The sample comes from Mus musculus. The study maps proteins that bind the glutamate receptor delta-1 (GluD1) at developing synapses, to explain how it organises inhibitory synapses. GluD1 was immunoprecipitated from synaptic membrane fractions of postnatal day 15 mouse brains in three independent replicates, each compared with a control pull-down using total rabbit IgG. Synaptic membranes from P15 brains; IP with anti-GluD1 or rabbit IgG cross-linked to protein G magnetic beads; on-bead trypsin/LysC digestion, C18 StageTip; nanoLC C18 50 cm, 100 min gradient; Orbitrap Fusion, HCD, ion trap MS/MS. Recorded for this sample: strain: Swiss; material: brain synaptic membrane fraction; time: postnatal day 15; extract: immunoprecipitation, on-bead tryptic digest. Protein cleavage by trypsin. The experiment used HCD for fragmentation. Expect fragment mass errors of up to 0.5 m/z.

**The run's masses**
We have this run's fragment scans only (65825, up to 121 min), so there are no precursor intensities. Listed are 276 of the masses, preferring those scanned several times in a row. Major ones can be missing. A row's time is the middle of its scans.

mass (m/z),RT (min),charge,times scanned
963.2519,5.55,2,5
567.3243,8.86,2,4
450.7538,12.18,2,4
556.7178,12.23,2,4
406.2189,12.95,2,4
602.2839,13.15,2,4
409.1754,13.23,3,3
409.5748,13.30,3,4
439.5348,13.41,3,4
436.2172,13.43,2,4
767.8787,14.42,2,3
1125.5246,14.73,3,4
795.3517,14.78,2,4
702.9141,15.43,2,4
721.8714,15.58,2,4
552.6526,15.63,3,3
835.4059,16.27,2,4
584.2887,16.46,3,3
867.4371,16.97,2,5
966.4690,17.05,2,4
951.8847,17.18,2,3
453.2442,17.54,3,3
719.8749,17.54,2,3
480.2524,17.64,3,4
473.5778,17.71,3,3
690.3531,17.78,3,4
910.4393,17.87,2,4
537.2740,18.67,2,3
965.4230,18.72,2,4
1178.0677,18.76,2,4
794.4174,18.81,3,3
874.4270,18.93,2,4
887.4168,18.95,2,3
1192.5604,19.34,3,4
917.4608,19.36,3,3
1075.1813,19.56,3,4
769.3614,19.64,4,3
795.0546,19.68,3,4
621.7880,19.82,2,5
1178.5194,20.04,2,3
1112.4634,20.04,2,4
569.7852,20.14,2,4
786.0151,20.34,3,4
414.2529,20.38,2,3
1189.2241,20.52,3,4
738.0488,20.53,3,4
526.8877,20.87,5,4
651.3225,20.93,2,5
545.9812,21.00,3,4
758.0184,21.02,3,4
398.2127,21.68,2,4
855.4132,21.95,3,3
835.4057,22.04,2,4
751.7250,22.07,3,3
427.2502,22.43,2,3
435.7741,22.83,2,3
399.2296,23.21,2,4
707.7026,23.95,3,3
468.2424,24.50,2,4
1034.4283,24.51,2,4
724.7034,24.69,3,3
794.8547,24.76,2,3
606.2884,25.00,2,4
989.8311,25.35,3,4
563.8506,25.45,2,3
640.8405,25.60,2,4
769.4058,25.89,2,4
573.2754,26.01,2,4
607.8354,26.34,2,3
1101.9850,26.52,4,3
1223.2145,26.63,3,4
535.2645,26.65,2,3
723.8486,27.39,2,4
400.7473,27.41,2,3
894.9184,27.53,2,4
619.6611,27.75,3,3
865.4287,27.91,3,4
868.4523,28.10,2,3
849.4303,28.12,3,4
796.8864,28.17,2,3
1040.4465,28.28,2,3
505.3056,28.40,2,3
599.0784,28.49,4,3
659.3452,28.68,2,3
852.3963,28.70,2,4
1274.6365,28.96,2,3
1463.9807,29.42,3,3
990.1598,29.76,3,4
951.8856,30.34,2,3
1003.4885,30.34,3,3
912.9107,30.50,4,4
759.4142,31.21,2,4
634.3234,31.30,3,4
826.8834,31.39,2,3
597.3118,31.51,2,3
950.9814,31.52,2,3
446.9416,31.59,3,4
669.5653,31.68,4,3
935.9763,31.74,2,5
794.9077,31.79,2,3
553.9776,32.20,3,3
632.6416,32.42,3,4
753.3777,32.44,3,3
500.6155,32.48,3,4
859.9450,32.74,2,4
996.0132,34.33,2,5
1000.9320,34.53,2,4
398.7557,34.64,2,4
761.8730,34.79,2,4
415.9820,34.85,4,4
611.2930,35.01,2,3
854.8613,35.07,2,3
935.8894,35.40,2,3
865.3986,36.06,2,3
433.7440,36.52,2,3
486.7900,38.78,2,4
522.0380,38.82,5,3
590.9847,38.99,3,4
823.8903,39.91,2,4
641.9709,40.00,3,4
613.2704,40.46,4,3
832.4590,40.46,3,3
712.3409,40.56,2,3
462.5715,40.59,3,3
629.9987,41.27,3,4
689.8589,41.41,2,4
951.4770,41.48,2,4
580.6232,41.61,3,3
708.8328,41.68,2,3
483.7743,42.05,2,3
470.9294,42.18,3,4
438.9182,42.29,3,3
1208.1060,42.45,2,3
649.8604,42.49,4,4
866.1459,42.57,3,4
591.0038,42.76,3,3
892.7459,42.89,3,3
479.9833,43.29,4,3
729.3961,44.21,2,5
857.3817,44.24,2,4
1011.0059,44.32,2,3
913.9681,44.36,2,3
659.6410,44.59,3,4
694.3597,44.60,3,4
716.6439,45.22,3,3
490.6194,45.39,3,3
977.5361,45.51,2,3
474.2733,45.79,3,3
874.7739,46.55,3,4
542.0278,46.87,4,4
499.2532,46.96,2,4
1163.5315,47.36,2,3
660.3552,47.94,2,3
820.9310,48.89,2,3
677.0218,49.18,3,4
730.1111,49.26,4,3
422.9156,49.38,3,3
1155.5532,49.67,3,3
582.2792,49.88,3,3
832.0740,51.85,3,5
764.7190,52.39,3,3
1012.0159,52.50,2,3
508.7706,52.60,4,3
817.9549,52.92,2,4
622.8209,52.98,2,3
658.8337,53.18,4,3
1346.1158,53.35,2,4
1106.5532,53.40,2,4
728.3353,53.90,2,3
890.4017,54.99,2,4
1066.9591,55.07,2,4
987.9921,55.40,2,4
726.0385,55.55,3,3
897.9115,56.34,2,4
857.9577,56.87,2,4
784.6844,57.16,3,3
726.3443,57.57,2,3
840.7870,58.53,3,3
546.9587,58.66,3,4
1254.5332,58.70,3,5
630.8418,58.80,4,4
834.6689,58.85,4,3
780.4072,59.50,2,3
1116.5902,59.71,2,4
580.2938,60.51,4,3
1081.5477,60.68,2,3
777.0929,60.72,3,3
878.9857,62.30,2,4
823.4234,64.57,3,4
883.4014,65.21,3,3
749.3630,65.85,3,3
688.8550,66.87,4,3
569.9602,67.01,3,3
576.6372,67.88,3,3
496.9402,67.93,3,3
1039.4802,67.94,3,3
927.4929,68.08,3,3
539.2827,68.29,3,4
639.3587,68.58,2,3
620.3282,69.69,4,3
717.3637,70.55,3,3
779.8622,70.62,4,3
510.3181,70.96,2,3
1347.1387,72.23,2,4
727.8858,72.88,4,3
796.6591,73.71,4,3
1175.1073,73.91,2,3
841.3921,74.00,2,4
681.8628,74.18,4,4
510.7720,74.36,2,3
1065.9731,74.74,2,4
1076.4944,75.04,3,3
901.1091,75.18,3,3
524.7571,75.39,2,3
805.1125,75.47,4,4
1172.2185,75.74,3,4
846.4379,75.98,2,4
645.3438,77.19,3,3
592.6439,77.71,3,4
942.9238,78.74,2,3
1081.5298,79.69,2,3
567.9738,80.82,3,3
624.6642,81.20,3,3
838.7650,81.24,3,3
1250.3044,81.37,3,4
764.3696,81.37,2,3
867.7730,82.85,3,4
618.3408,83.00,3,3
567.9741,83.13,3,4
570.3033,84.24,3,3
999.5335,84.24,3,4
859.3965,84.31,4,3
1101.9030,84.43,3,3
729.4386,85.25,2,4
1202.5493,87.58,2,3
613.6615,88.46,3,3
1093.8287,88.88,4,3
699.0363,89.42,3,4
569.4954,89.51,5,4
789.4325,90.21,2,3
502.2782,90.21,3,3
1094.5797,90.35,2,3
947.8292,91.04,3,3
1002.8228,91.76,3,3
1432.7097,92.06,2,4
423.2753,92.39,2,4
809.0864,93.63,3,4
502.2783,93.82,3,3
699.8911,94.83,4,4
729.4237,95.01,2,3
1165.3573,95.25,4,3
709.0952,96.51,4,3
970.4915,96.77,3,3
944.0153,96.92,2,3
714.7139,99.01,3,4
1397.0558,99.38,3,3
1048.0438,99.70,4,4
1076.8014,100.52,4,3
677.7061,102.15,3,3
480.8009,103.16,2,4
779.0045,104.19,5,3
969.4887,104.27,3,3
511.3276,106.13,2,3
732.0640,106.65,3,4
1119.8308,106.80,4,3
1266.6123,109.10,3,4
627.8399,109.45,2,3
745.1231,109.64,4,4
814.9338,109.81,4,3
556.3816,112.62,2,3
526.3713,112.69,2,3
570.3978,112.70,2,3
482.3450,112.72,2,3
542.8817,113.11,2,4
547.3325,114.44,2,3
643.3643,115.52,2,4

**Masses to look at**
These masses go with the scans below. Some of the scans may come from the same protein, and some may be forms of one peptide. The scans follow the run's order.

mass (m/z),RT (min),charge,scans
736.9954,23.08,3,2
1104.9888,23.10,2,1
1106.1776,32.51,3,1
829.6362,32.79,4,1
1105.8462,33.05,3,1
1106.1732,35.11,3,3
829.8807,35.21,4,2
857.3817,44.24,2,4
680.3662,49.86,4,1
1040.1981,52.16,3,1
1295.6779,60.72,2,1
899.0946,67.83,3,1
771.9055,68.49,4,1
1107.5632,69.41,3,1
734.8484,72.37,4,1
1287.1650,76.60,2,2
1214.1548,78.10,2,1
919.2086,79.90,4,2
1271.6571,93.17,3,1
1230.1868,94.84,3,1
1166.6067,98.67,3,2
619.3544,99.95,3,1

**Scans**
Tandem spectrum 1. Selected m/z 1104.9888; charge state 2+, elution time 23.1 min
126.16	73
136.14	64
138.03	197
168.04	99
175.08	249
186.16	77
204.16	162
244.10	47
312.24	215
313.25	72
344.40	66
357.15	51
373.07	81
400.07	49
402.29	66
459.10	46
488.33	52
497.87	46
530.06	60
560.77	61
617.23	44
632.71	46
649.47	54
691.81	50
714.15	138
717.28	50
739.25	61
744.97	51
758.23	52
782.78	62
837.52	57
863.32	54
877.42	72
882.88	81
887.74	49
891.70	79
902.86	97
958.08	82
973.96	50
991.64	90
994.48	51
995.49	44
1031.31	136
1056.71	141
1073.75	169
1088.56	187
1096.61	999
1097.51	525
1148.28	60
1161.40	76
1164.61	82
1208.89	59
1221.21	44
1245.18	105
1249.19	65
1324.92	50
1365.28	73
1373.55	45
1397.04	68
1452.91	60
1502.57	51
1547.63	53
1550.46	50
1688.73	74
Ion assignments:
m/z 175.08: y1
m/z 312.24: y2
m/z 1031.31: y9
m/z 186.16: b2
m/z 357.15: b4
m/z 1688.73: y14-17
m/z 168.04: b2-18
m/z 1161.40: b10-17
m/z 1547.63: b14-17
m/z 136.14: immonium Y
Peptide call: NANGFPYREEEEGAFGEHR
Confidence: 90%
Could also be: none close
Protein: Microtubule-associated protein 2 (Map2, P20357)

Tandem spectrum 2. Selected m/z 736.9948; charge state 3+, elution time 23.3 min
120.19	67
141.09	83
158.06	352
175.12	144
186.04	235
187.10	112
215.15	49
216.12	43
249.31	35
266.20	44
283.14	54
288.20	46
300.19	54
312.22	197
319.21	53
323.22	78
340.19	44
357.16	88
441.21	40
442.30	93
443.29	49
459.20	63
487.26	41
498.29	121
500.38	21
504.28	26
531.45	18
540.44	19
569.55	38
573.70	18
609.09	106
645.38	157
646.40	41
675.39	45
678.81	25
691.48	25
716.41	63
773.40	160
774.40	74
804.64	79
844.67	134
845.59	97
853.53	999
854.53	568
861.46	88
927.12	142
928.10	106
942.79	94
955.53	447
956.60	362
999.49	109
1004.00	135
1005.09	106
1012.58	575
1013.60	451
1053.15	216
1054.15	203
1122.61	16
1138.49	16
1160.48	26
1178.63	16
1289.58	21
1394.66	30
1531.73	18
Same neutral mass as scan 1, at another charge and at about the same time. Shared peaks include scan 1's b2, b4, y1 and y2.
Ion assignments:
m/z 175.12: y1
m/z 312.22: y2
m/z 441.21: y3
m/z 498.29: y4
m/z 645.38: y5
m/z 323.22: y5^2
m/z 716.41: y6
m/z 773.40: y7
m/z 1160.48: y10
m/z 1289.58: y11
m/z 853.53: y14^2
m/z 569.55: y14^3
m/z 927.12: y15^2
m/z 955.53: y16^2
m/z 1012.58: y17^2
m/z 675.39: y17^3
m/z 186.04: b2
m/z 300.19: b3
m/z 357.16: b4
m/z 504.28: b5
m/z 1178.63: b10
m/z 844.67: y14-18^2
m/z 283.14: b3-17
m/z 340.19: b4-17
m/z 487.26: b5-17
m/z 158.06: a2
m/z 120.19: immonium F
m/z 646.40: y5 13C
m/z 774.40: y7 13C
Peptide call: NANGFPYREEEEGAFGEHR
Confidence: 99%
Could also be: none close
Protein: Microtubule-associated protein 2 (Map2, P20357)

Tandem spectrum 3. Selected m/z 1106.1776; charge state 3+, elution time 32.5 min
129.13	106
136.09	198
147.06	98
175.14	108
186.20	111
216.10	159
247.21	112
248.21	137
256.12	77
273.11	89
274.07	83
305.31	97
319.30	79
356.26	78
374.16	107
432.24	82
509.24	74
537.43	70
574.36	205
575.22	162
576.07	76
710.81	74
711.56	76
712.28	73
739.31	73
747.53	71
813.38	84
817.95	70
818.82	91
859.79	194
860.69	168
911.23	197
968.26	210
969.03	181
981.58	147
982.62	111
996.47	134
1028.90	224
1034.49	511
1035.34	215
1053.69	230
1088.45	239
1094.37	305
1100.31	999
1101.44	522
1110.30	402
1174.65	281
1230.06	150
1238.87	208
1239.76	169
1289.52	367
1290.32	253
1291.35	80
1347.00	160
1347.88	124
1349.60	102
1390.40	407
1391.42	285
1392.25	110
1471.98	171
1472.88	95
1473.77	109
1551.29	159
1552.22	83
Ion assignments:
m/z 175.14: y1
m/z 432.24: y4
m/z 574.36: y10^2
m/z 710.81: y13^2
m/z 817.95: y15^2
m/z 911.23: y17^2
m/z 1053.69: y20^2
m/z 1110.30: y21^2
m/z 1289.52: y24^2
m/z 1347.00: y25^2
m/z 1390.40: y26^2
m/z 1471.98: y27^2
m/z 1551.29: y29^2
m/z 1034.49: y29^3
m/z 216.10: b2
m/z 273.11: b3
m/z 374.16: b4
m/z 537.43: b5
m/z 739.31: b7
m/z 1230.06: y23-18^2
m/z 256.12: b3-17
m/z 356.26: b4-18
m/z 509.24: a5
m/z 968.26: b9 or y18^2
m/z 1100.31: p-18^3
m/z 136.09: immonium Y
Peptide call: SQGTYSDTKENGIN[+0.9840]GELTSADRETAEEVSAR
Confidence: 80%
Could also be: none close
Protein: Microtubule-associated protein 2 (Map2, P20357), if the peptide is right

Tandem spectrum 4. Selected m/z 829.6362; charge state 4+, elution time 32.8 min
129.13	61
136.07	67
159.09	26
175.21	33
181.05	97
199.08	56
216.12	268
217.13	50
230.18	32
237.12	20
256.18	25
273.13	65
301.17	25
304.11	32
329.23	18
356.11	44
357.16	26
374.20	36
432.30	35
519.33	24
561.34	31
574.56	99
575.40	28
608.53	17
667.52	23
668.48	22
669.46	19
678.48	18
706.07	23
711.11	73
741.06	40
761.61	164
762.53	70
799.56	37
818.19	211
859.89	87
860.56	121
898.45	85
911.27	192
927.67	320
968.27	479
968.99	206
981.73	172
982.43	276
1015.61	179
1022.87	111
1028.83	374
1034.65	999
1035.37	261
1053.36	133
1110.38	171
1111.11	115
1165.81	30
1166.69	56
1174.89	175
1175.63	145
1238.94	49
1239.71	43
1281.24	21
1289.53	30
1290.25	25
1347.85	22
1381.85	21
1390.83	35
Ion assignments:
m/z 175.21: y1
m/z 432.30: y4
m/z 561.34: y5
m/z 574.56: y10^2
m/z 667.52: y12^2
m/z 818.19: y15^2
m/z 911.27: y17^2
m/z 1053.36: y20^2
m/z 1110.38: y21^2
m/z 1174.89: y22^2
m/z 1238.94: y23^2
m/z 859.89: y24^3
m/z 981.73: y27^3
m/z 1034.65: y29^3
m/z 216.12: b2
m/z 273.13: b3
m/z 374.20: b4
m/z 199.08: b2-17
m/z 256.18: b3-17
m/z 356.11: b4-18
m/z 519.33: b5-18
m/z 761.61: y14^2 or y7
m/z 968.27: y18^2 or b9
m/z 1015.61: y19-18^2 or y28^3
m/z 136.07: immonium Y
Peptide call: SQGTYSDTKENGINGELTSADRETAEEVSAR
Confidence: 99%
Could also be: none close
Protein: Microtubule-associated protein 2 (Map2, P20357)

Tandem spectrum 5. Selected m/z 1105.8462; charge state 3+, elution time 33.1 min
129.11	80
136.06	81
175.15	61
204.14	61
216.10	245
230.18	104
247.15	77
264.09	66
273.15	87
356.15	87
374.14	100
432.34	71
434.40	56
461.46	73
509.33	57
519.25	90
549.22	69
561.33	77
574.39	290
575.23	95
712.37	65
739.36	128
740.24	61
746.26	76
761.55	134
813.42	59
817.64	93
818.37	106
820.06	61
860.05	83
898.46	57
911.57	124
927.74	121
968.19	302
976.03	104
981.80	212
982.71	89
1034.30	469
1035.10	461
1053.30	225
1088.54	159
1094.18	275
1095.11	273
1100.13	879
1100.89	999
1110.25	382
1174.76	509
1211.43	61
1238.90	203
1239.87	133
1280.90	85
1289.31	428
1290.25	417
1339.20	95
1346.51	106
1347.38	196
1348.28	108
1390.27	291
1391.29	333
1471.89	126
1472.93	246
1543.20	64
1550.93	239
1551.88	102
The same neutral mass as scan 4, at another charge and at about the same time. Recurring here: scan 4's y15^2, y20^2, y21^2, y22^2, y23^2, y24^3, y27^3 and y29^3.
Ion assignments:
m/z 175.15: y1
m/z 432.34: y4
m/z 561.33: y5
m/z 574.39: y10^2
m/z 818.37: y15^2
m/z 968.19: y18^2
m/z 1053.30: y20^2
m/z 1110.25: y21^2
m/z 1174.76: y22^2
m/z 1238.90: y23^2
m/z 1289.31: y24^2
m/z 860.05: y24^3
m/z 1346.51: y25^2
m/z 1390.27: y26^2
m/z 1471.89: y27^2
m/z 981.80: y27^3
m/z 1550.93: y29^2
m/z 1034.30: y29^3
m/z 216.10: b2
m/z 273.15: b3
m/z 374.14: b4
m/z 739.36: b7
m/z 549.22: b10^2
m/z 1211.43: b11
m/z 356.15: b4-18
m/z 519.25: b5-18
m/z 509.33: a5
m/z 761.55: y7 or y14^2
m/z 1100.13: p-18^3
m/z 136.06: immonium Y
m/z 740.24: b7 13C
Peptide call: SQGTYSDTKENGINGELTSADRETAEEVSAR
Confidence: 99%
Could also be: none close
Protein: Microtubule-associated protein 2 (Map2, P20357)

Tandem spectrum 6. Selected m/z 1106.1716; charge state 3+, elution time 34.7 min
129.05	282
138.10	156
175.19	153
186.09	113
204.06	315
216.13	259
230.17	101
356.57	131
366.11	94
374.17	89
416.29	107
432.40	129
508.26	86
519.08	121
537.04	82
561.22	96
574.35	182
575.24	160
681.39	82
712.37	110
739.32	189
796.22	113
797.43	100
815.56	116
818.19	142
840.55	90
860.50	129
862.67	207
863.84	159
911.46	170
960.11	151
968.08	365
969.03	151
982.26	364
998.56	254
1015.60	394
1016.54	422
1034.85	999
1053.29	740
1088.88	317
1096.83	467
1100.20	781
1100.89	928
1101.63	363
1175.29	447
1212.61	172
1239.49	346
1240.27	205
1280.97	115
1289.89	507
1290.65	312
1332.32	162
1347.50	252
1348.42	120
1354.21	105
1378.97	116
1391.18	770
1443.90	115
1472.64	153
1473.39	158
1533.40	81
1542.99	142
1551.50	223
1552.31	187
Compared with scan 5, the neutral mass is about 0.98 Da heavier. Shared peaks include scan 5's y4, y5, y10^2, y15^2, y18^2, y20^2, y24^3 and y27^3.
Ion assignments:
m/z 175.19: y1
m/z 432.40: y4
m/z 561.22: y5
m/z 862.67: y8
m/z 574.35: y10^2
m/z 818.19: y15^2
m/z 968.08: y18^2
m/z 1053.29: y20^2
m/z 1175.29: y22^2
m/z 1239.49: y23^2
m/z 1289.89: y24^2
m/z 860.50: y24^3
m/z 1347.50: y25^2
m/z 1472.64: y27^2
m/z 982.26: y27^3
m/z 1551.50: y29^2
m/z 1034.85: y29^3
m/z 216.13: b2
m/z 374.17: b4
m/z 739.32: b7
m/z 840.55: b8
m/z 1212.61: b11
m/z 1378.97: b26^2
m/z 1015.60: y28^3 or y19-18^2
m/z 1100.20: p-18^3
Peptide call: SQGTYSDTKEN[+0.9840]GINGELTSADRETAEEVSAR
Confidence: 70%
Could also be: none close
Protein: Microtubule-associated protein 2 (Map2, P20357), if the peptide is right

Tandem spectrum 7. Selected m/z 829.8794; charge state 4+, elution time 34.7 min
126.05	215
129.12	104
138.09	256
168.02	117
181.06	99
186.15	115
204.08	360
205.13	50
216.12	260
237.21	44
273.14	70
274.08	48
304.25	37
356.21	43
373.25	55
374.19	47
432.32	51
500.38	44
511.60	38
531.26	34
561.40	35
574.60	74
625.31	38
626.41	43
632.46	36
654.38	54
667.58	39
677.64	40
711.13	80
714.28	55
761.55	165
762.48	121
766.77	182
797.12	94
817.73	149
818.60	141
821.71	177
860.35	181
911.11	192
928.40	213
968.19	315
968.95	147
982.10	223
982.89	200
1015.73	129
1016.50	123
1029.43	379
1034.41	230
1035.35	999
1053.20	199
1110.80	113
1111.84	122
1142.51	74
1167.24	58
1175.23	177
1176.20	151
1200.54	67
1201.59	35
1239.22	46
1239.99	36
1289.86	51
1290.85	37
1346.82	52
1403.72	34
Relative to scan 5, this peptide measures about 0.97 Da heavier. Shared peaks include scan 5's y5, y10^2, y18^2, y20^2, y22^2, y23^2, y24^3 and y27^3.
Ion assignments:
m/z 432.32: y4
m/z 561.40: y5
m/z 574.60: y10^2
m/z 667.58: y12^2
m/z 817.73: y15^2
m/z 911.11: y17^2
m/z 968.19: y18^2
m/z 1053.20: y20^2
m/z 1110.80: y21^2
m/z 1175.23: y22^2
m/z 1239.22: y23^2
m/z 1289.86: y24^2
m/z 860.35: y24^3
m/z 982.10: y27^3
m/z 216.12: b2
m/z 273.14: b3
m/z 1403.72: y13-17
m/z 356.21: b4-18
m/z 761.55: y7 or y14^2
m/z 1015.73: y28^3 or y19-18^2
Peptide call: SQGTYSDTKEN[+0.9840]GINGELTSADRETAEEVSAR
Confidence: 60%
Could also be: SQGTYSDTKENGIN[+0.9840]GELTSADRETAEEVSAR - 30%
The site of the modification is ambiguous.
Protein: Microtubule-associated protein 2 (Map2, P20357)

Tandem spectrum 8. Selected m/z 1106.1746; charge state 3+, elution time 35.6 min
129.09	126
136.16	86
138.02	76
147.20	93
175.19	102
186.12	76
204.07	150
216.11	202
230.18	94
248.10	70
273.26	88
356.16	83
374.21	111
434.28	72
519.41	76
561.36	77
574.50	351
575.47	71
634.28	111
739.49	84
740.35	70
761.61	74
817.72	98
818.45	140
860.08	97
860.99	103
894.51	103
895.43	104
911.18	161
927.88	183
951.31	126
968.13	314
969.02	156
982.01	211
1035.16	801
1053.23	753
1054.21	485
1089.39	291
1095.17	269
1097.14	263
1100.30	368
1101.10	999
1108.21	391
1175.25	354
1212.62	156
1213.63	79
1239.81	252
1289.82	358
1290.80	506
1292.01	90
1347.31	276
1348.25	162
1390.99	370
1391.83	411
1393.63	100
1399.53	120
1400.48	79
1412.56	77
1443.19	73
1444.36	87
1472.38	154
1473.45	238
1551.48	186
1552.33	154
Relative to scan 5, this peptide measures about 0.99 Da heavier. Shared peaks include that scan's y10^2, y20^2, y22^2, y24^3, y27^2 and y27^3.
Ion assignments:
m/z 574.50: y10^2
m/z 761.61: y14^2
m/z 817.72: y15^2
m/z 911.18: y17^2
m/z 1053.23: y20^2
m/z 1175.25: y22^2
m/z 1289.82: y24^2
m/z 860.08: y24^3
m/z 1347.31: y25^2
m/z 1390.99: y26^2
m/z 1472.38: y27^2
m/z 982.01: y27^3
m/z 1551.48: y29^2
m/z 1097.14: b10
m/z 1443.19: b27^2
m/z 951.31: b9-17
m/z 968.13: b9 or y18^2
m/z 1100.30: p-18^3
Peptide call: SQGTYSDTKEN[+0.9840]GINGELTSADRETAEEVSAR
Confidence: 80%
Could also be: SQGTYSDTKENGIN[+0.9840]GELTSADRETAEEVSAR - 10%
The site of the modification is ambiguous.
Protein: Microtubule-associated protein 2 (Map2, P20357)

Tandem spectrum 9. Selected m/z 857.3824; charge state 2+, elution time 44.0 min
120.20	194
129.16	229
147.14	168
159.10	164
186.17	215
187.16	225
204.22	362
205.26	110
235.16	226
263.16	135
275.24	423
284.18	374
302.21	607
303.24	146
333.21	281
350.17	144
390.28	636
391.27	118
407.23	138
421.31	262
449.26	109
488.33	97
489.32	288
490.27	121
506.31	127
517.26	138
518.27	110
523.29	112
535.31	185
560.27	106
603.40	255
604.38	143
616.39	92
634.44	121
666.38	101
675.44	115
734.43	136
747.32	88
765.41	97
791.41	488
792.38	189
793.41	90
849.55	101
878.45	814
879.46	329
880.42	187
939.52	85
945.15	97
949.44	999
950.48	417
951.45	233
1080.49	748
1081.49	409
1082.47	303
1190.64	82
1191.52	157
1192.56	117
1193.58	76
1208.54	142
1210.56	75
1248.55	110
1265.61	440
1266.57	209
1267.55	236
Ion assignments:
m/z 147.14: y1
m/z 204.22: y2
m/z 275.24: y3
m/z 390.28: y4
m/z 489.32: y5
m/z 603.40: y6
m/z 734.43: y7
m/z 791.41: y8
m/z 878.45: y9
m/z 949.44: y10
m/z 1080.49: y11
m/z 1208.54: y12
m/z 1265.61: y13
m/z 187.16: b2
m/z 302.21: b3
m/z 449.26: b4
m/z 506.31: b5
m/z 634.44: b6
m/z 765.41: b7
m/z 129.16: y1-18
m/z 186.17: y2-18
m/z 1191.52: y12-17
m/z 1248.55: y13-17
m/z 284.18: b3-18
m/z 488.33: b5-18
m/z 616.39: b6-18
m/z 747.32: b7-18
m/z 159.10: a2
m/z 421.31: a4
m/z 120.20: immonium F
m/z 391.27: y4 13C
m/z 490.27: y5 13C
m/z 792.38: y8 13C
m/z 879.46: y9 13C
m/z 950.48: y10 13C
m/z 1081.49: y11 13C
m/z 1192.56: y12-17 13C
m/z 1266.57: y13 13C
Peptide call: VSDFGQMASGMNVDAGK
Confidence: 99%
Could also be: none close
Protein: Microtubule-associated protein 2 (Map2, P20357)

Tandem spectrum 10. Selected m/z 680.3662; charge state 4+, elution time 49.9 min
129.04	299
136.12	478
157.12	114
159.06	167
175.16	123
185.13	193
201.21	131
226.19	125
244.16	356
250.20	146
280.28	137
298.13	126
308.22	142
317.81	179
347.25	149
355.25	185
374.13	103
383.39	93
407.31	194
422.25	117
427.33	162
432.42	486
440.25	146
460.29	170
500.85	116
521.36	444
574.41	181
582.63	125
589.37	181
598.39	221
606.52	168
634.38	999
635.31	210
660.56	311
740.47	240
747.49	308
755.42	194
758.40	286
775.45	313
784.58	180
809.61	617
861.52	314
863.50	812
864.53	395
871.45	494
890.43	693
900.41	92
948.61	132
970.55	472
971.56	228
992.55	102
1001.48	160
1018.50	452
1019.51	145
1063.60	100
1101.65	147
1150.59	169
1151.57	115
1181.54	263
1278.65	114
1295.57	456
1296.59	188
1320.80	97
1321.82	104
Ion assignments:
m/z 244.16: y2
m/z 598.39: y5
m/z 863.50: y8
m/z 432.42: y8^2
m/z 992.55: y9
m/z 1063.60: y10
m/z 1150.59: y11
m/z 1320.80: y13
m/z 809.61: y16^2
m/z 1295.57: y25^2
m/z 574.41: b5
m/z 758.40: b7
m/z 871.45: b8
m/z 970.55: b9
m/z 1101.65: b10
m/z 226.19: y2-18
m/z 355.25: y3-18
m/z 740.47: b7-18
m/z 1181.54: b11-17
m/z 129.04: b2^2 or y1-18
m/z 427.33: b4-18 or b8-18^2
m/z 864.53: y8 13C
m/z 971.56: b9 13C
m/z 1151.57: y11 13C
Peptide call: KQSTEPSIVMPSIGLSAEPPAPKEPK
Confidence: 99%
Could also be: none close
Protein: Microtubule-associated protein 2 (Map2, P20357)

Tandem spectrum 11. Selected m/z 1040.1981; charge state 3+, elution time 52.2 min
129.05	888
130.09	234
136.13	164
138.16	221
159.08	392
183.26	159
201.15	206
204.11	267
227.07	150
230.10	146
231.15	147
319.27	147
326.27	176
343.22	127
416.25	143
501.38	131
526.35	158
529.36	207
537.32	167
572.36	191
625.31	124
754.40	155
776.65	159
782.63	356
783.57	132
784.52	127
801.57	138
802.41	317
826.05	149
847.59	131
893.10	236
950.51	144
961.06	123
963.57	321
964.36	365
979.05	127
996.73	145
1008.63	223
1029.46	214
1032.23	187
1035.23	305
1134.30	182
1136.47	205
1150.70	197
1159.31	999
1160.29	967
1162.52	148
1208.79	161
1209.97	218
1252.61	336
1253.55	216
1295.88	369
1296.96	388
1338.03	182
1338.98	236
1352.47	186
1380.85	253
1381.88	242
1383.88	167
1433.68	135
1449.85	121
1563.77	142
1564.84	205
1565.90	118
Ion assignments:
m/z 319.27: y3
m/z 537.32: y5
m/z 950.51: y9
m/z 1136.47: y11
m/z 1563.77: y15
m/z 782.63: y15^2
m/z 961.06: y18^2
m/z 996.73: y19^2
m/z 1159.31: y22^2
m/z 1208.79: y23^2
m/z 1252.61: y24^2
m/z 1295.88: y25^2
m/z 1352.47: y26^2
m/z 1380.85: y27^2
m/z 963.57: y28^3
m/z 416.25: b4
m/z 529.36: b5
m/z 802.41: b8
m/z 129.05: y1-18
m/z 230.10: y2-18
m/z 501.38: a5
m/z 231.15: b2 or y2-17
Peptide call: TEKGLSSVPEVAEVEPTTKADQGLDFAATK
Confidence: 99%
Could also be: none close
Protein: Microtubule-associated protein 2 (Map2, P20357)

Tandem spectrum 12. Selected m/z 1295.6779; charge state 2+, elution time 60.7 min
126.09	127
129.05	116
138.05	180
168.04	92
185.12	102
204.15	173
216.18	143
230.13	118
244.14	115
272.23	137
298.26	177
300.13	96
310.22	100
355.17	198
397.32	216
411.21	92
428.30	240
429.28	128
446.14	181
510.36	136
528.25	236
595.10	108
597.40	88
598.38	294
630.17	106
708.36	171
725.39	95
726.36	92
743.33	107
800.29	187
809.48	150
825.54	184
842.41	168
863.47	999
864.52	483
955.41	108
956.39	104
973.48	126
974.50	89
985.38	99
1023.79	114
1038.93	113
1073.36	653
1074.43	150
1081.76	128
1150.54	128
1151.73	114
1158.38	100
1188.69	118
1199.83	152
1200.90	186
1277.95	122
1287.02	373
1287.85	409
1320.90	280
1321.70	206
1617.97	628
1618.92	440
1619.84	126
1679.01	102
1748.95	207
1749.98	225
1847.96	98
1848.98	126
Compared with scan 10, this peptide measures about 128.09 Da lighter. The peaks in common include scan 10's y2, y5, y8, y11, y13 and y16^2. Moved by the same mass: that scan's b5 to 446.14 (b4 here), b7 to 630.17 (b6 here), b8 to 743.33 (b7 here), b9 to 842.41 (b8 here), b10 to 973.48 (b9 here).
Ion assignments:
m/z 244.14: y2
m/z 598.38: y5
m/z 863.47: y8
m/z 1150.54: y11
m/z 1320.90: y13
m/z 1617.97: y16
m/z 809.48: y16^2
m/z 1748.95: y17
m/z 1847.96: y18
m/z 1073.36: y21^2
m/z 216.18: b2
m/z 446.14: b4
m/z 630.17: b6
m/z 743.33: b7
m/z 842.41: b8
m/z 973.48: b9
m/z 129.05: y1-18
m/z 355.17: y3-18
m/z 300.13: b3-17
m/z 428.30: b4-18
m/z 725.39: b7-18
m/z 825.54: b8-17
m/z 955.41: b9-18
m/z 1287.02: p-18^2
m/z 864.52: y8 13C
m/z 974.50: b9 13C
m/z 1151.73: y11 13C
m/z 1321.70: y13 13C
m/z 1618.92: y16 13C
m/z 1749.98: y17 13C
m/z 1848.98: y18 13C
Peptide call: QSTEPSIVMPSIGLSAEPPAPKEPK
Confidence: 90%
Could also be: none close
Protein: Microtubule-associated protein 2 (Map2, P20357)

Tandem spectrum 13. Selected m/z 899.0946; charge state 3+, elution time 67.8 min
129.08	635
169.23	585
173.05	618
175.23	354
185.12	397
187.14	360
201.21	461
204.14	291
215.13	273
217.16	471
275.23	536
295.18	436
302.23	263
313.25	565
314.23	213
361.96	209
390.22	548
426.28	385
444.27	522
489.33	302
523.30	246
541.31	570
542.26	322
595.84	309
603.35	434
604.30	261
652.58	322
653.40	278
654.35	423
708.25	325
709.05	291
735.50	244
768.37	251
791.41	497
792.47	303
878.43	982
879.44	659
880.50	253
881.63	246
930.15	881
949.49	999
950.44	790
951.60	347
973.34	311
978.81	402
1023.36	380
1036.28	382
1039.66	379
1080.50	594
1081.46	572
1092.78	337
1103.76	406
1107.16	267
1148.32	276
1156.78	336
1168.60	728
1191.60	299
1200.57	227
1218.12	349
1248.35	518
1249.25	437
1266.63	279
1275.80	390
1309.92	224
Compared with scan 9, this peptide measures about 981.51 Da heavier. The peaks in common include scan 9's y3, y4, y5, y6, y8, y9, y10 and y11. Shifted by that mass: that scan's b2 to 1168.60 (b11 here).
Ion assignments:
m/z 204.14: y2
m/z 275.23: y3
m/z 390.22: y4
m/z 489.33: y5
m/z 603.35: y6
m/z 302.23: y6^2
m/z 791.41: y8
m/z 878.43: y9
m/z 949.49: y10
m/z 1080.50: y11
m/z 652.58: y19^3
m/z 1248.35: y24^2
m/z 201.21: b2
m/z 1168.60: b11
m/z 735.50: b14-18^2
m/z 173.05: a2
m/z 792.47: y8 13C
m/z 879.44: y9 13C
Peptide call: AEPSQLDIKVSDFGQMASGMNVDAGK
Confidence: 99%
Could also be: none close
Protein: Microtubule-associated protein 2 (Map2, P20357)

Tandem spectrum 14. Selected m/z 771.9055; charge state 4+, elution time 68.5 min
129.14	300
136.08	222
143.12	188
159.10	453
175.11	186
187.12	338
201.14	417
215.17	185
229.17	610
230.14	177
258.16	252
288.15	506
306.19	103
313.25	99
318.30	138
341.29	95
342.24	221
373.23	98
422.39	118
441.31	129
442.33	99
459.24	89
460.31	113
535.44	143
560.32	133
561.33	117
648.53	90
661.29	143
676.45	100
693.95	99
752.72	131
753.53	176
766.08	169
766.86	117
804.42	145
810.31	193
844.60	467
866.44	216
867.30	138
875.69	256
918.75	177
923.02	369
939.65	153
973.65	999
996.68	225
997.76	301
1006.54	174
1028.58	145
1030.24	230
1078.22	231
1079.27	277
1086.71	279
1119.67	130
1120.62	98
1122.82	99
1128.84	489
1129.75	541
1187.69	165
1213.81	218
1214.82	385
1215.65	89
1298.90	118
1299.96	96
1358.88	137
Ion assignments:
m/z 373.23: y3
m/z 187.12: y3^2
m/z 460.31: y4
m/z 676.45: y6
m/z 804.42: y7
m/z 1006.54: y9
m/z 1119.67: y10
m/z 996.68: y18^2
m/z 1078.22: y19^2
m/z 1128.84: y20^2
m/z 1213.81: y22^2
m/z 1298.90: y24^2
m/z 229.17: b2
m/z 342.24: b3
m/z 129.14: y1-18
m/z 258.16: y2-18
m/z 201.14: a2
m/z 560.32: y10^2 or y15^3
m/z 136.08: immonium Y
m/z 1120.62: y10 13C
Peptide call: VELFGLGITYDQASTKELITTKDTSPEK
Confidence: 99%
Could also be: none close
Protein: Microtubule-associated protein 2 (Map2, P20357)

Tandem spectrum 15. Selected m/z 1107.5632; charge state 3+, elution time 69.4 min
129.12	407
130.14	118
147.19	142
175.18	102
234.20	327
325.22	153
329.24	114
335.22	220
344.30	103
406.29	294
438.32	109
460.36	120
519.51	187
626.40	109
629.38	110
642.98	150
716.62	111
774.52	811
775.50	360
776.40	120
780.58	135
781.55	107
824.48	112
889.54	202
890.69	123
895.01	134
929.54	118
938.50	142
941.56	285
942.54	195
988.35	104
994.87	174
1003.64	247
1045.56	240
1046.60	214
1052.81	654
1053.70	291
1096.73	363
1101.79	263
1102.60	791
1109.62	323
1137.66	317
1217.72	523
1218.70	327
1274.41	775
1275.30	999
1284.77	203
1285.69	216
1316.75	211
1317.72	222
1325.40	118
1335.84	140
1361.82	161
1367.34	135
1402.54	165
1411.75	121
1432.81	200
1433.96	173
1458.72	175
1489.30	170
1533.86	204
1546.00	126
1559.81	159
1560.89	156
Ion assignments:
m/z 147.19: y1
m/z 234.20: y2
m/z 335.22: y3
m/z 406.29: y4
m/z 774.52: y8
m/z 889.54: y9
m/z 1217.72: y12
m/z 1316.75: y13
m/z 626.40: b6
m/z 941.56: b9
m/z 1137.66: b11
m/z 1284.77: b12
m/z 642.98: b12^2
m/z 716.62: b13^2
m/z 1052.81: b19^2
m/z 1274.41: b23^2
m/z 1458.72: b27^2
m/z 129.12: y1-18
m/z 1109.62: a11
m/z 780.58: y15^2 or b14^2
m/z 1559.81: b14 or y15
m/z 1101.79: p-18^3
m/z 775.50: y8 13C
m/z 890.69: y9 13C
m/z 942.54: b9 13C
m/z 1218.70: y12 13C
Peptide call: VSEGPRPFAPVFFQSDDKVSLQDPSALATSK
Confidence: 99%
Could also be: none close
Protein: Microtubule-associated protein 2 (Map2, P20357)

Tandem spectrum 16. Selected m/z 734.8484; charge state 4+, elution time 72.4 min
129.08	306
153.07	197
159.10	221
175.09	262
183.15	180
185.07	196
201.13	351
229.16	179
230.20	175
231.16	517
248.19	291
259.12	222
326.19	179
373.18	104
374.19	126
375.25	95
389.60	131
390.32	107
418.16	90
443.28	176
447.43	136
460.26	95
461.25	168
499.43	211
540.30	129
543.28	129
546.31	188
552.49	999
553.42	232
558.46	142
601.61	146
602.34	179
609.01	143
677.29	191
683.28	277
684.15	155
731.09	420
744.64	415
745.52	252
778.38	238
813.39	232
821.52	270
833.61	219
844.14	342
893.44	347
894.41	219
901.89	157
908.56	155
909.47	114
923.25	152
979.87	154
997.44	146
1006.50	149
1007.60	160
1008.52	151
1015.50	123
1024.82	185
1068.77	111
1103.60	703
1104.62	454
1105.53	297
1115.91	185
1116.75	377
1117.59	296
Ion assignments:
m/z 175.09: y1
m/z 418.16: y3
m/z 546.31: y4
m/z 677.29: y5
m/z 778.38: y6
m/z 893.44: y7
m/z 447.43: y7^2
m/z 1006.50: y8
m/z 1103.60: y9
m/z 552.49: y9^2
m/z 609.01: y10^2
m/z 833.61: y15^2
m/z 901.89: y16^2
m/z 683.28: y18^3
m/z 1115.91: y20^2
m/z 744.64: y20^3
m/z 259.12: b2-17
m/z 373.18: b3-18
m/z 374.19: b3-17
m/z 460.26: b4-18
m/z 461.25: b4-17
m/z 908.56: b17-18^2
m/z 248.19: a2
m/z 894.41: y7 13C
m/z 1104.62: y9 13C
Peptide call: QFDSPMPSPFHGGSFTLPLDTMKNER
Confidence: 99%
Could also be: none close
Protein: Microtubule-associated protein 2 (Map2, P20357)

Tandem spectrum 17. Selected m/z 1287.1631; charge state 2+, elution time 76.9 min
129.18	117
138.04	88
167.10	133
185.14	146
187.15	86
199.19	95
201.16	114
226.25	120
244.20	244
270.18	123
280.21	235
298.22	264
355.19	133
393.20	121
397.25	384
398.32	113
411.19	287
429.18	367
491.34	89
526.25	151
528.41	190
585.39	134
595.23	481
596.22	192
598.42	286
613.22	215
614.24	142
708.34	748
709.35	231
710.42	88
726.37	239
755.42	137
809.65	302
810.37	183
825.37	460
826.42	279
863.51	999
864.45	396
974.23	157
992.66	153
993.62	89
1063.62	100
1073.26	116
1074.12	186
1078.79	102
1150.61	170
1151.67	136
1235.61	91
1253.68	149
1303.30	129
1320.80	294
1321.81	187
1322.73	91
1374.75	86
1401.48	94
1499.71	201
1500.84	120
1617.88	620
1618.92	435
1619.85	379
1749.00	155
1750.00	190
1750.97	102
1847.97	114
Relative to scan 12, this peptide measures about 17.03 Da lighter. The peaks in common include scan 12's y8, y11, y13, y16, y16^2, y17, y18 and y21^2. Moved by the same mass: that scan's b2 to 199.19, b4 to 429.18, b6 to 613.22, b7 to 726.37, b8 to 825.37.
Ion assignments:
m/z 244.20: y2
m/z 598.42: y5
m/z 863.51: y8
m/z 992.66: y9
m/z 1063.62: y10
m/z 1150.61: y11
m/z 1320.80: y13
m/z 1617.88: y16
m/z 809.65: y16^2
m/z 1749.00: y17
m/z 1847.97: y18
m/z 1073.26: y21^2
m/z 199.19: b2
m/z 429.18: b4
m/z 526.25: b5
m/z 613.22: b6
m/z 726.37: b7
m/z 825.37: b8
m/z 1253.68: b12
m/z 129.18: y1-18
m/z 226.25: y2-18
m/z 355.19: y3-18
m/z 411.19: b4-18
m/z 595.23: b6-18
m/z 708.34: b7-18
m/z 1235.61: b12-18
m/z 826.42: b8 13C
m/z 864.45: y8 13C
m/z 993.62: y9 13C
m/z 1151.67: y11 13C
m/z 1321.81: y13 13C
m/z 1618.92: y16 13C
m/z 1750.00: y17 13C
Peptide call: [-17.0265]-QSTEPSIVMPSIGLSAEPPAPKEPK
Confidence: 99%
Could also be: none close
Protein: Microtubule-associated protein 2 (Map2, P20357)

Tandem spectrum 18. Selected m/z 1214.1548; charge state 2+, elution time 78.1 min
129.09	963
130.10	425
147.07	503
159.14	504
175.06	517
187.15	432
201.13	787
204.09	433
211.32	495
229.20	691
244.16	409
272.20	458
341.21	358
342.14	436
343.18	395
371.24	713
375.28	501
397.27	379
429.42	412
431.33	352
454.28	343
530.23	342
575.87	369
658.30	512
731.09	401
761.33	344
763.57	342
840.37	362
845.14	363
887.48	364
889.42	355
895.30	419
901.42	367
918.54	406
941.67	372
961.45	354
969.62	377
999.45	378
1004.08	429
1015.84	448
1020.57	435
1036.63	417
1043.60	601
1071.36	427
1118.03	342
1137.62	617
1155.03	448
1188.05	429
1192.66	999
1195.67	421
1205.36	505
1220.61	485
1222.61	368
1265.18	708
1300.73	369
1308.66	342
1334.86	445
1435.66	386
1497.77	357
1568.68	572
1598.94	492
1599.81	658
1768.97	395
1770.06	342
Compared with scan 14, the neutral mass is about 657.30 Da lighter. Recurring here: scan 14's b2 and b3. Moved by the same mass: scan 14's y7 to 147.07 (y1 here).
Ion assignments:
m/z 147.07: y1
m/z 1020.57: y9
m/z 1334.86: y12
m/z 1497.77: y13
m/z 1598.94: y14
m/z 1768.97: y16
m/z 941.67: y17^2
m/z 1043.60: y19^2
m/z 229.20: b2
m/z 342.14: b3
m/z 129.09: y1-18
m/z 201.13: a2
m/z 1205.36: p-18^2
m/z 1770.06: y16 13C
Peptide call: VELFGLGITYDQASTKELITTK
Confidence: 99%
Could also be: none close
Protein: Microtubule-associated protein 2 (Map2, P20357)

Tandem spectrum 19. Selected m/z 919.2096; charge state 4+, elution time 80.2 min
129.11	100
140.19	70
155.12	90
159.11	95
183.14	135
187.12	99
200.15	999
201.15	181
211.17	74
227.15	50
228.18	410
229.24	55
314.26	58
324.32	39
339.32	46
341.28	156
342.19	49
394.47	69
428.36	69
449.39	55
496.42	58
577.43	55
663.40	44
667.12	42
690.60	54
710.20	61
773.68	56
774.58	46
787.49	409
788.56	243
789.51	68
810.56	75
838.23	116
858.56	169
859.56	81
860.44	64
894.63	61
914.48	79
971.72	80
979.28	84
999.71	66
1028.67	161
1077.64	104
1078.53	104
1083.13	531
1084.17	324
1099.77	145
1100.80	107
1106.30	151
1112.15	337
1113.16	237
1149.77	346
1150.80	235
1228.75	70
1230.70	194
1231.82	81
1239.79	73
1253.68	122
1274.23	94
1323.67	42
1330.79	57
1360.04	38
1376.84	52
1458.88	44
Ion assignments:
m/z 449.39: y4
m/z 577.43: y5
m/z 787.49: y7
m/z 394.47: y7^2
m/z 858.56: y8
m/z 971.72: y9
m/z 1028.67: y10
m/z 1228.75: y12
m/z 1458.88: y14
m/z 1083.13: y28^3
m/z 1112.15: y29^3
m/z 1149.77: y30^3
m/z 228.18: b2
m/z 341.28: b3
m/z 428.36: b4
m/z 129.11: y1-18
m/z 211.17: b2-17
m/z 324.32: b3-17
m/z 200.15: a2
m/z 1099.77: y11 or b18-18^2
m/z 159.11: immonium W
m/z 788.56: y7 13C
m/z 859.56: y8 13C
Peptide call: NIISPPWDFRDFEVEKQNTEEAGLAPLQNSTK
Confidence: 90%
Could also be: none close
Protein: Cell division cycle protein 16 homolog (Cdc16, Q8R349)

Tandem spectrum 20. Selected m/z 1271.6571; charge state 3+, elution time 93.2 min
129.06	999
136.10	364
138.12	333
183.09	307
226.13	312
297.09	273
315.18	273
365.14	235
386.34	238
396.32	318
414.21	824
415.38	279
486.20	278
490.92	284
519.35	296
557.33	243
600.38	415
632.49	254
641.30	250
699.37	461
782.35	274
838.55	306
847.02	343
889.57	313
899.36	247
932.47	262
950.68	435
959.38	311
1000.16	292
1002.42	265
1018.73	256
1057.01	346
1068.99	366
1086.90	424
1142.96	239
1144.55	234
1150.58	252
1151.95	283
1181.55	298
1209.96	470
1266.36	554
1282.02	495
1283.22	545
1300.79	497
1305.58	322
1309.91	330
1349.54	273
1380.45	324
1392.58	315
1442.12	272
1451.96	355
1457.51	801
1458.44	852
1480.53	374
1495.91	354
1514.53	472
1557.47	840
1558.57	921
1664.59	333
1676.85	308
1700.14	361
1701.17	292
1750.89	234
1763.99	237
Ion assignments:
m/z 519.35: y5
m/z 632.49: y6
m/z 932.47: y9
m/z 1380.45: y13
m/z 838.55: y16^2
m/z 950.68: y18^2
m/z 1000.16: y19^2
m/z 1057.01: y20^2
m/z 1349.54: y26^2
m/z 1457.51: y28^2
m/z 1557.47: y30^2
m/z 1664.59: y32^2
m/z 1700.14: y33^2
m/z 315.18: b3
m/z 414.21: b4
m/z 600.38: b6
m/z 699.37: b7
m/z 899.36: b9
m/z 1068.99: b21^2
m/z 1309.91: b26^2
m/z 129.06: y1-18
m/z 297.09: b3-18
m/z 396.32: b4-18
m/z 386.34: a4
m/z 136.10: immonium Y
m/z 415.38: b4 13C
Peptide call: ADKVADVSISEVTTLLGNVHSPVVEGYVGENISGEVK picked at isotope +1
Confidence: 75%
Could also be: none close
Protein: Microtubule-associated protein 2 (Map2, P20357), if the peptide is right

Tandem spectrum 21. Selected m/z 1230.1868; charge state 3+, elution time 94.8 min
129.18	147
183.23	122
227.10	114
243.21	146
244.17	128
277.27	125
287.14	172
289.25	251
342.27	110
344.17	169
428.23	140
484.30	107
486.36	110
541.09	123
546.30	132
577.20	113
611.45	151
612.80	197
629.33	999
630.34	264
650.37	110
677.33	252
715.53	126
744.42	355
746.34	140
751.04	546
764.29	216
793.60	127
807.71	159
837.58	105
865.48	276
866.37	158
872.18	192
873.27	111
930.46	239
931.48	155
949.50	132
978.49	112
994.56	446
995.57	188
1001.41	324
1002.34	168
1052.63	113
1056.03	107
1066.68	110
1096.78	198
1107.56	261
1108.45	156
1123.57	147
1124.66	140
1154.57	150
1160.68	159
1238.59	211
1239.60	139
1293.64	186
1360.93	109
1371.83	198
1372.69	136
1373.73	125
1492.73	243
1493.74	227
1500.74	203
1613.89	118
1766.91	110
Ion assignments:
m/z 344.17: y3
m/z 546.30: y5
m/z 677.33: y6
m/z 764.29: y7
m/z 1107.56: y10
m/z 1238.59: y11
m/z 1123.57: b10
m/z 612.80: b11^2
m/z 1371.83: b12
m/z 1500.74: b13
m/z 751.04: b13^2
m/z 1613.89: b14
m/z 807.71: b14^2
m/z 872.18: b15^2
m/z 746.34: y7-18
m/z 865.48: b8 or y8
m/z 1108.45: y10 13C
m/z 1239.60: y11 13C
m/z 1372.69: b12 13C
Peptide call: APESRPNLEETFEIEMNESDMMLETSMSDHST picked at isotope +1
Confidence: 80%
Could also be: none close
Protein: Cell division cycle protein 16 homolog (Cdc16, Q8R349), if the peptide is right

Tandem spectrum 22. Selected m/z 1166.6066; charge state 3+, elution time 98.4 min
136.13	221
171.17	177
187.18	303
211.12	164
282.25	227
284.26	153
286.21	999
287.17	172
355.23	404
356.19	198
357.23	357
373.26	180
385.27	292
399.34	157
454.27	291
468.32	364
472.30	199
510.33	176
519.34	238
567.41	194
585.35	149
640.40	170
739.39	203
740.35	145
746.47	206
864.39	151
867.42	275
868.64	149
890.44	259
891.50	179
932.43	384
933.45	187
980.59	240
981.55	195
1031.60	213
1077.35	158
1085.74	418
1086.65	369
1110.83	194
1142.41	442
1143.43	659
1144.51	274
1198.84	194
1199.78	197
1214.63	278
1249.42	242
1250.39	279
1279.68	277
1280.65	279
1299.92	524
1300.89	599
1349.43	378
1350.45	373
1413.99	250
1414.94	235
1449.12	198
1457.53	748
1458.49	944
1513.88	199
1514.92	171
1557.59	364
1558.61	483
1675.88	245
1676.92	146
Ion assignments:
m/z 519.34: y5
m/z 746.47: y7
m/z 932.43: y9
m/z 1031.60: y10
m/z 1675.88: y16
m/z 1085.74: y21^2
m/z 1142.41: y22^2
m/z 1198.84: y23^2
m/z 1249.42: y24^2
m/z 1299.92: y25^2
m/z 1349.43: y26^2
m/z 1413.99: y27^2
m/z 1457.53: y28^2
m/z 1513.88: y29^2
m/z 1557.59: y30^2
m/z 171.17: b2
m/z 286.21: b3
m/z 385.27: b4
m/z 472.30: b5
m/z 585.35: b6
m/z 454.27: b5-18
m/z 567.41: b6-18
m/z 357.23: y3-18 or a4
m/z 136.13: immonium Y
m/z 933.45: y9 13C
m/z 1676.92: y16 13C
Peptide call: VADVSISEVTTLLGNVHSPVVEGYVGENISGEVK
Confidence: 99%
Could also be: none close
Protein: Microtubule-associated protein 2 (Map2, P20357)

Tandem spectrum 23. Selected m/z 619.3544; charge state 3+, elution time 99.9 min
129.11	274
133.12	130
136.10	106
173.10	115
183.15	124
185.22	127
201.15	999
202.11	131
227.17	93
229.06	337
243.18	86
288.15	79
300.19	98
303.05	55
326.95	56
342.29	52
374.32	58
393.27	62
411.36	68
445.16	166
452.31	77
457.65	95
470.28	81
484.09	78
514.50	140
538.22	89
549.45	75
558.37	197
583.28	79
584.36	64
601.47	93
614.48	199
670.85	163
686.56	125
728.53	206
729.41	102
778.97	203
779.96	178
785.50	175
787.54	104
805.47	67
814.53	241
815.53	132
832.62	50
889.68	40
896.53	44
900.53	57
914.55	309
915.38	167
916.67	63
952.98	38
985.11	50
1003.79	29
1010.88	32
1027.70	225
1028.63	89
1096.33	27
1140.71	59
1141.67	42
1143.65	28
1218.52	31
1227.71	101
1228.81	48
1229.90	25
Ion assignments:
m/z 303.05: y3
m/z 374.32: y4
m/z 445.16: y5
m/z 558.37: y6
m/z 686.56: y7
m/z 785.50: y8
m/z 393.27: y8^2
m/z 914.55: y9
m/z 457.65: y9^2
m/z 1027.70: y10
m/z 514.50: y10^2
m/z 1140.71: y11
m/z 1227.71: y12
m/z 614.48: y12^2
m/z 670.85: y13^2
m/z 728.53: y14^2
m/z 778.97: y15^2
m/z 814.53: y16^2
m/z 229.06: b2
m/z 300.19: b3
m/z 896.53: y9-18
m/z 805.47: y16-18^2
m/z 832.62: b17-18^2
m/z 201.15: a2
m/z 915.38: y9 13C
m/z 1028.63: y10 13C
m/z 1141.67: y11 13C
m/z 1228.81: y12 13C
Peptide call: DLATDLSLIEVKLAAAGR
Confidence: 99%
Could also be: none close
Protein: Microtubule-associated protein 2 (Map2, P20357)

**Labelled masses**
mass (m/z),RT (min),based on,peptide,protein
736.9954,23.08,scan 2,NANGFPYREEEEGAFGEHR,Map2
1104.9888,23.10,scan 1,NANGFPYREEEEGAFGEHR,Map2
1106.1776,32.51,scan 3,SQGTYSDTKENGIN[+0.9840]GELTSADRETAEEVSAR (uncertain),"Map2, if the peptide is right"
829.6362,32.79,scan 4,SQGTYSDTKENGINGELTSADRETAEEVSAR,Map2
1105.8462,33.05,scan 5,SQGTYSDTKENGINGELTSADRETAEEVSAR,Map2
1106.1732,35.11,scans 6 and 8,SQGTYSDTKEN[+0.9840]GINGELTSADRETAEEVSAR (site uncertain),Map2
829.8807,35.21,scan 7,SQGTYSDTKEN[+0.9840]GINGELTSADRETAEEVSAR (site uncertain),Map2
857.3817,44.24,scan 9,VSDFGQMASGMNVDAGK,Map2
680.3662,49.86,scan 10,KQSTEPSIVMPSIGLSAEPPAPKEPK,Map2
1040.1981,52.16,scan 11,TEKGLSSVPEVAEVEPTTKADQGLDFAATK,Map2
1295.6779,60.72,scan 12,QSTEPSIVMPSIGLSAEPPAPKEPK,Map2
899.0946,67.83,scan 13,AEPSQLDIKVSDFGQMASGMNVDAGK,Map2
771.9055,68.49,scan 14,VELFGLGITYDQASTKELITTKDTSPEK,Map2
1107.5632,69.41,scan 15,VSEGPRPFAPVFFQSDDKVSLQDPSALATSK,Map2
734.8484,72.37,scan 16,QFDSPMPSPFHGGSFTLPLDTMKNER,Map2
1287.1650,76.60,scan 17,[-17.0265]-QSTEPSIVMPSIGLSAEPPAPKEPK,Map2
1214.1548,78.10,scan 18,VELFGLGITYDQASTKELITTK,Map2
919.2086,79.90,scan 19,NIISPPWDFRDFEVEKQNTEEAGLAPLQNSTK,Cdc16
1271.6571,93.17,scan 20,ADKVADVSISEVTTLLGNVHSPVVEGYVGENISGEVK picked at isotope +1 (uncertain),"Map2, if the peptide is right"
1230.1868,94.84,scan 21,APESRPNLEETFEIEMNESDMMLETSMSDHST picked at isotope +1 (uncertain),"Cdc16, if the peptide is right"
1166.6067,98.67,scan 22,VADVSISEVTTLLGNVHSPVVEGYVGENISGEVK,Map2
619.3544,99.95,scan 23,DLATDLSLIEVKLAAAGR,Map2

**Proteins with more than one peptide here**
- Scans 1, 2, 4, 5, 7, 8, 9, 10, 11, 12, 13, 14, 15, 16, 17, 18, 22 and 23: 13 peptides of Microtubule-associated protein 2 (Map2, P20357). These scans cover residues 44-93, 236-261, 306-362, 378-411, 909-926 and 989-1072 of its 1828 residues. Scans 3, 6 and 20 may belong here too.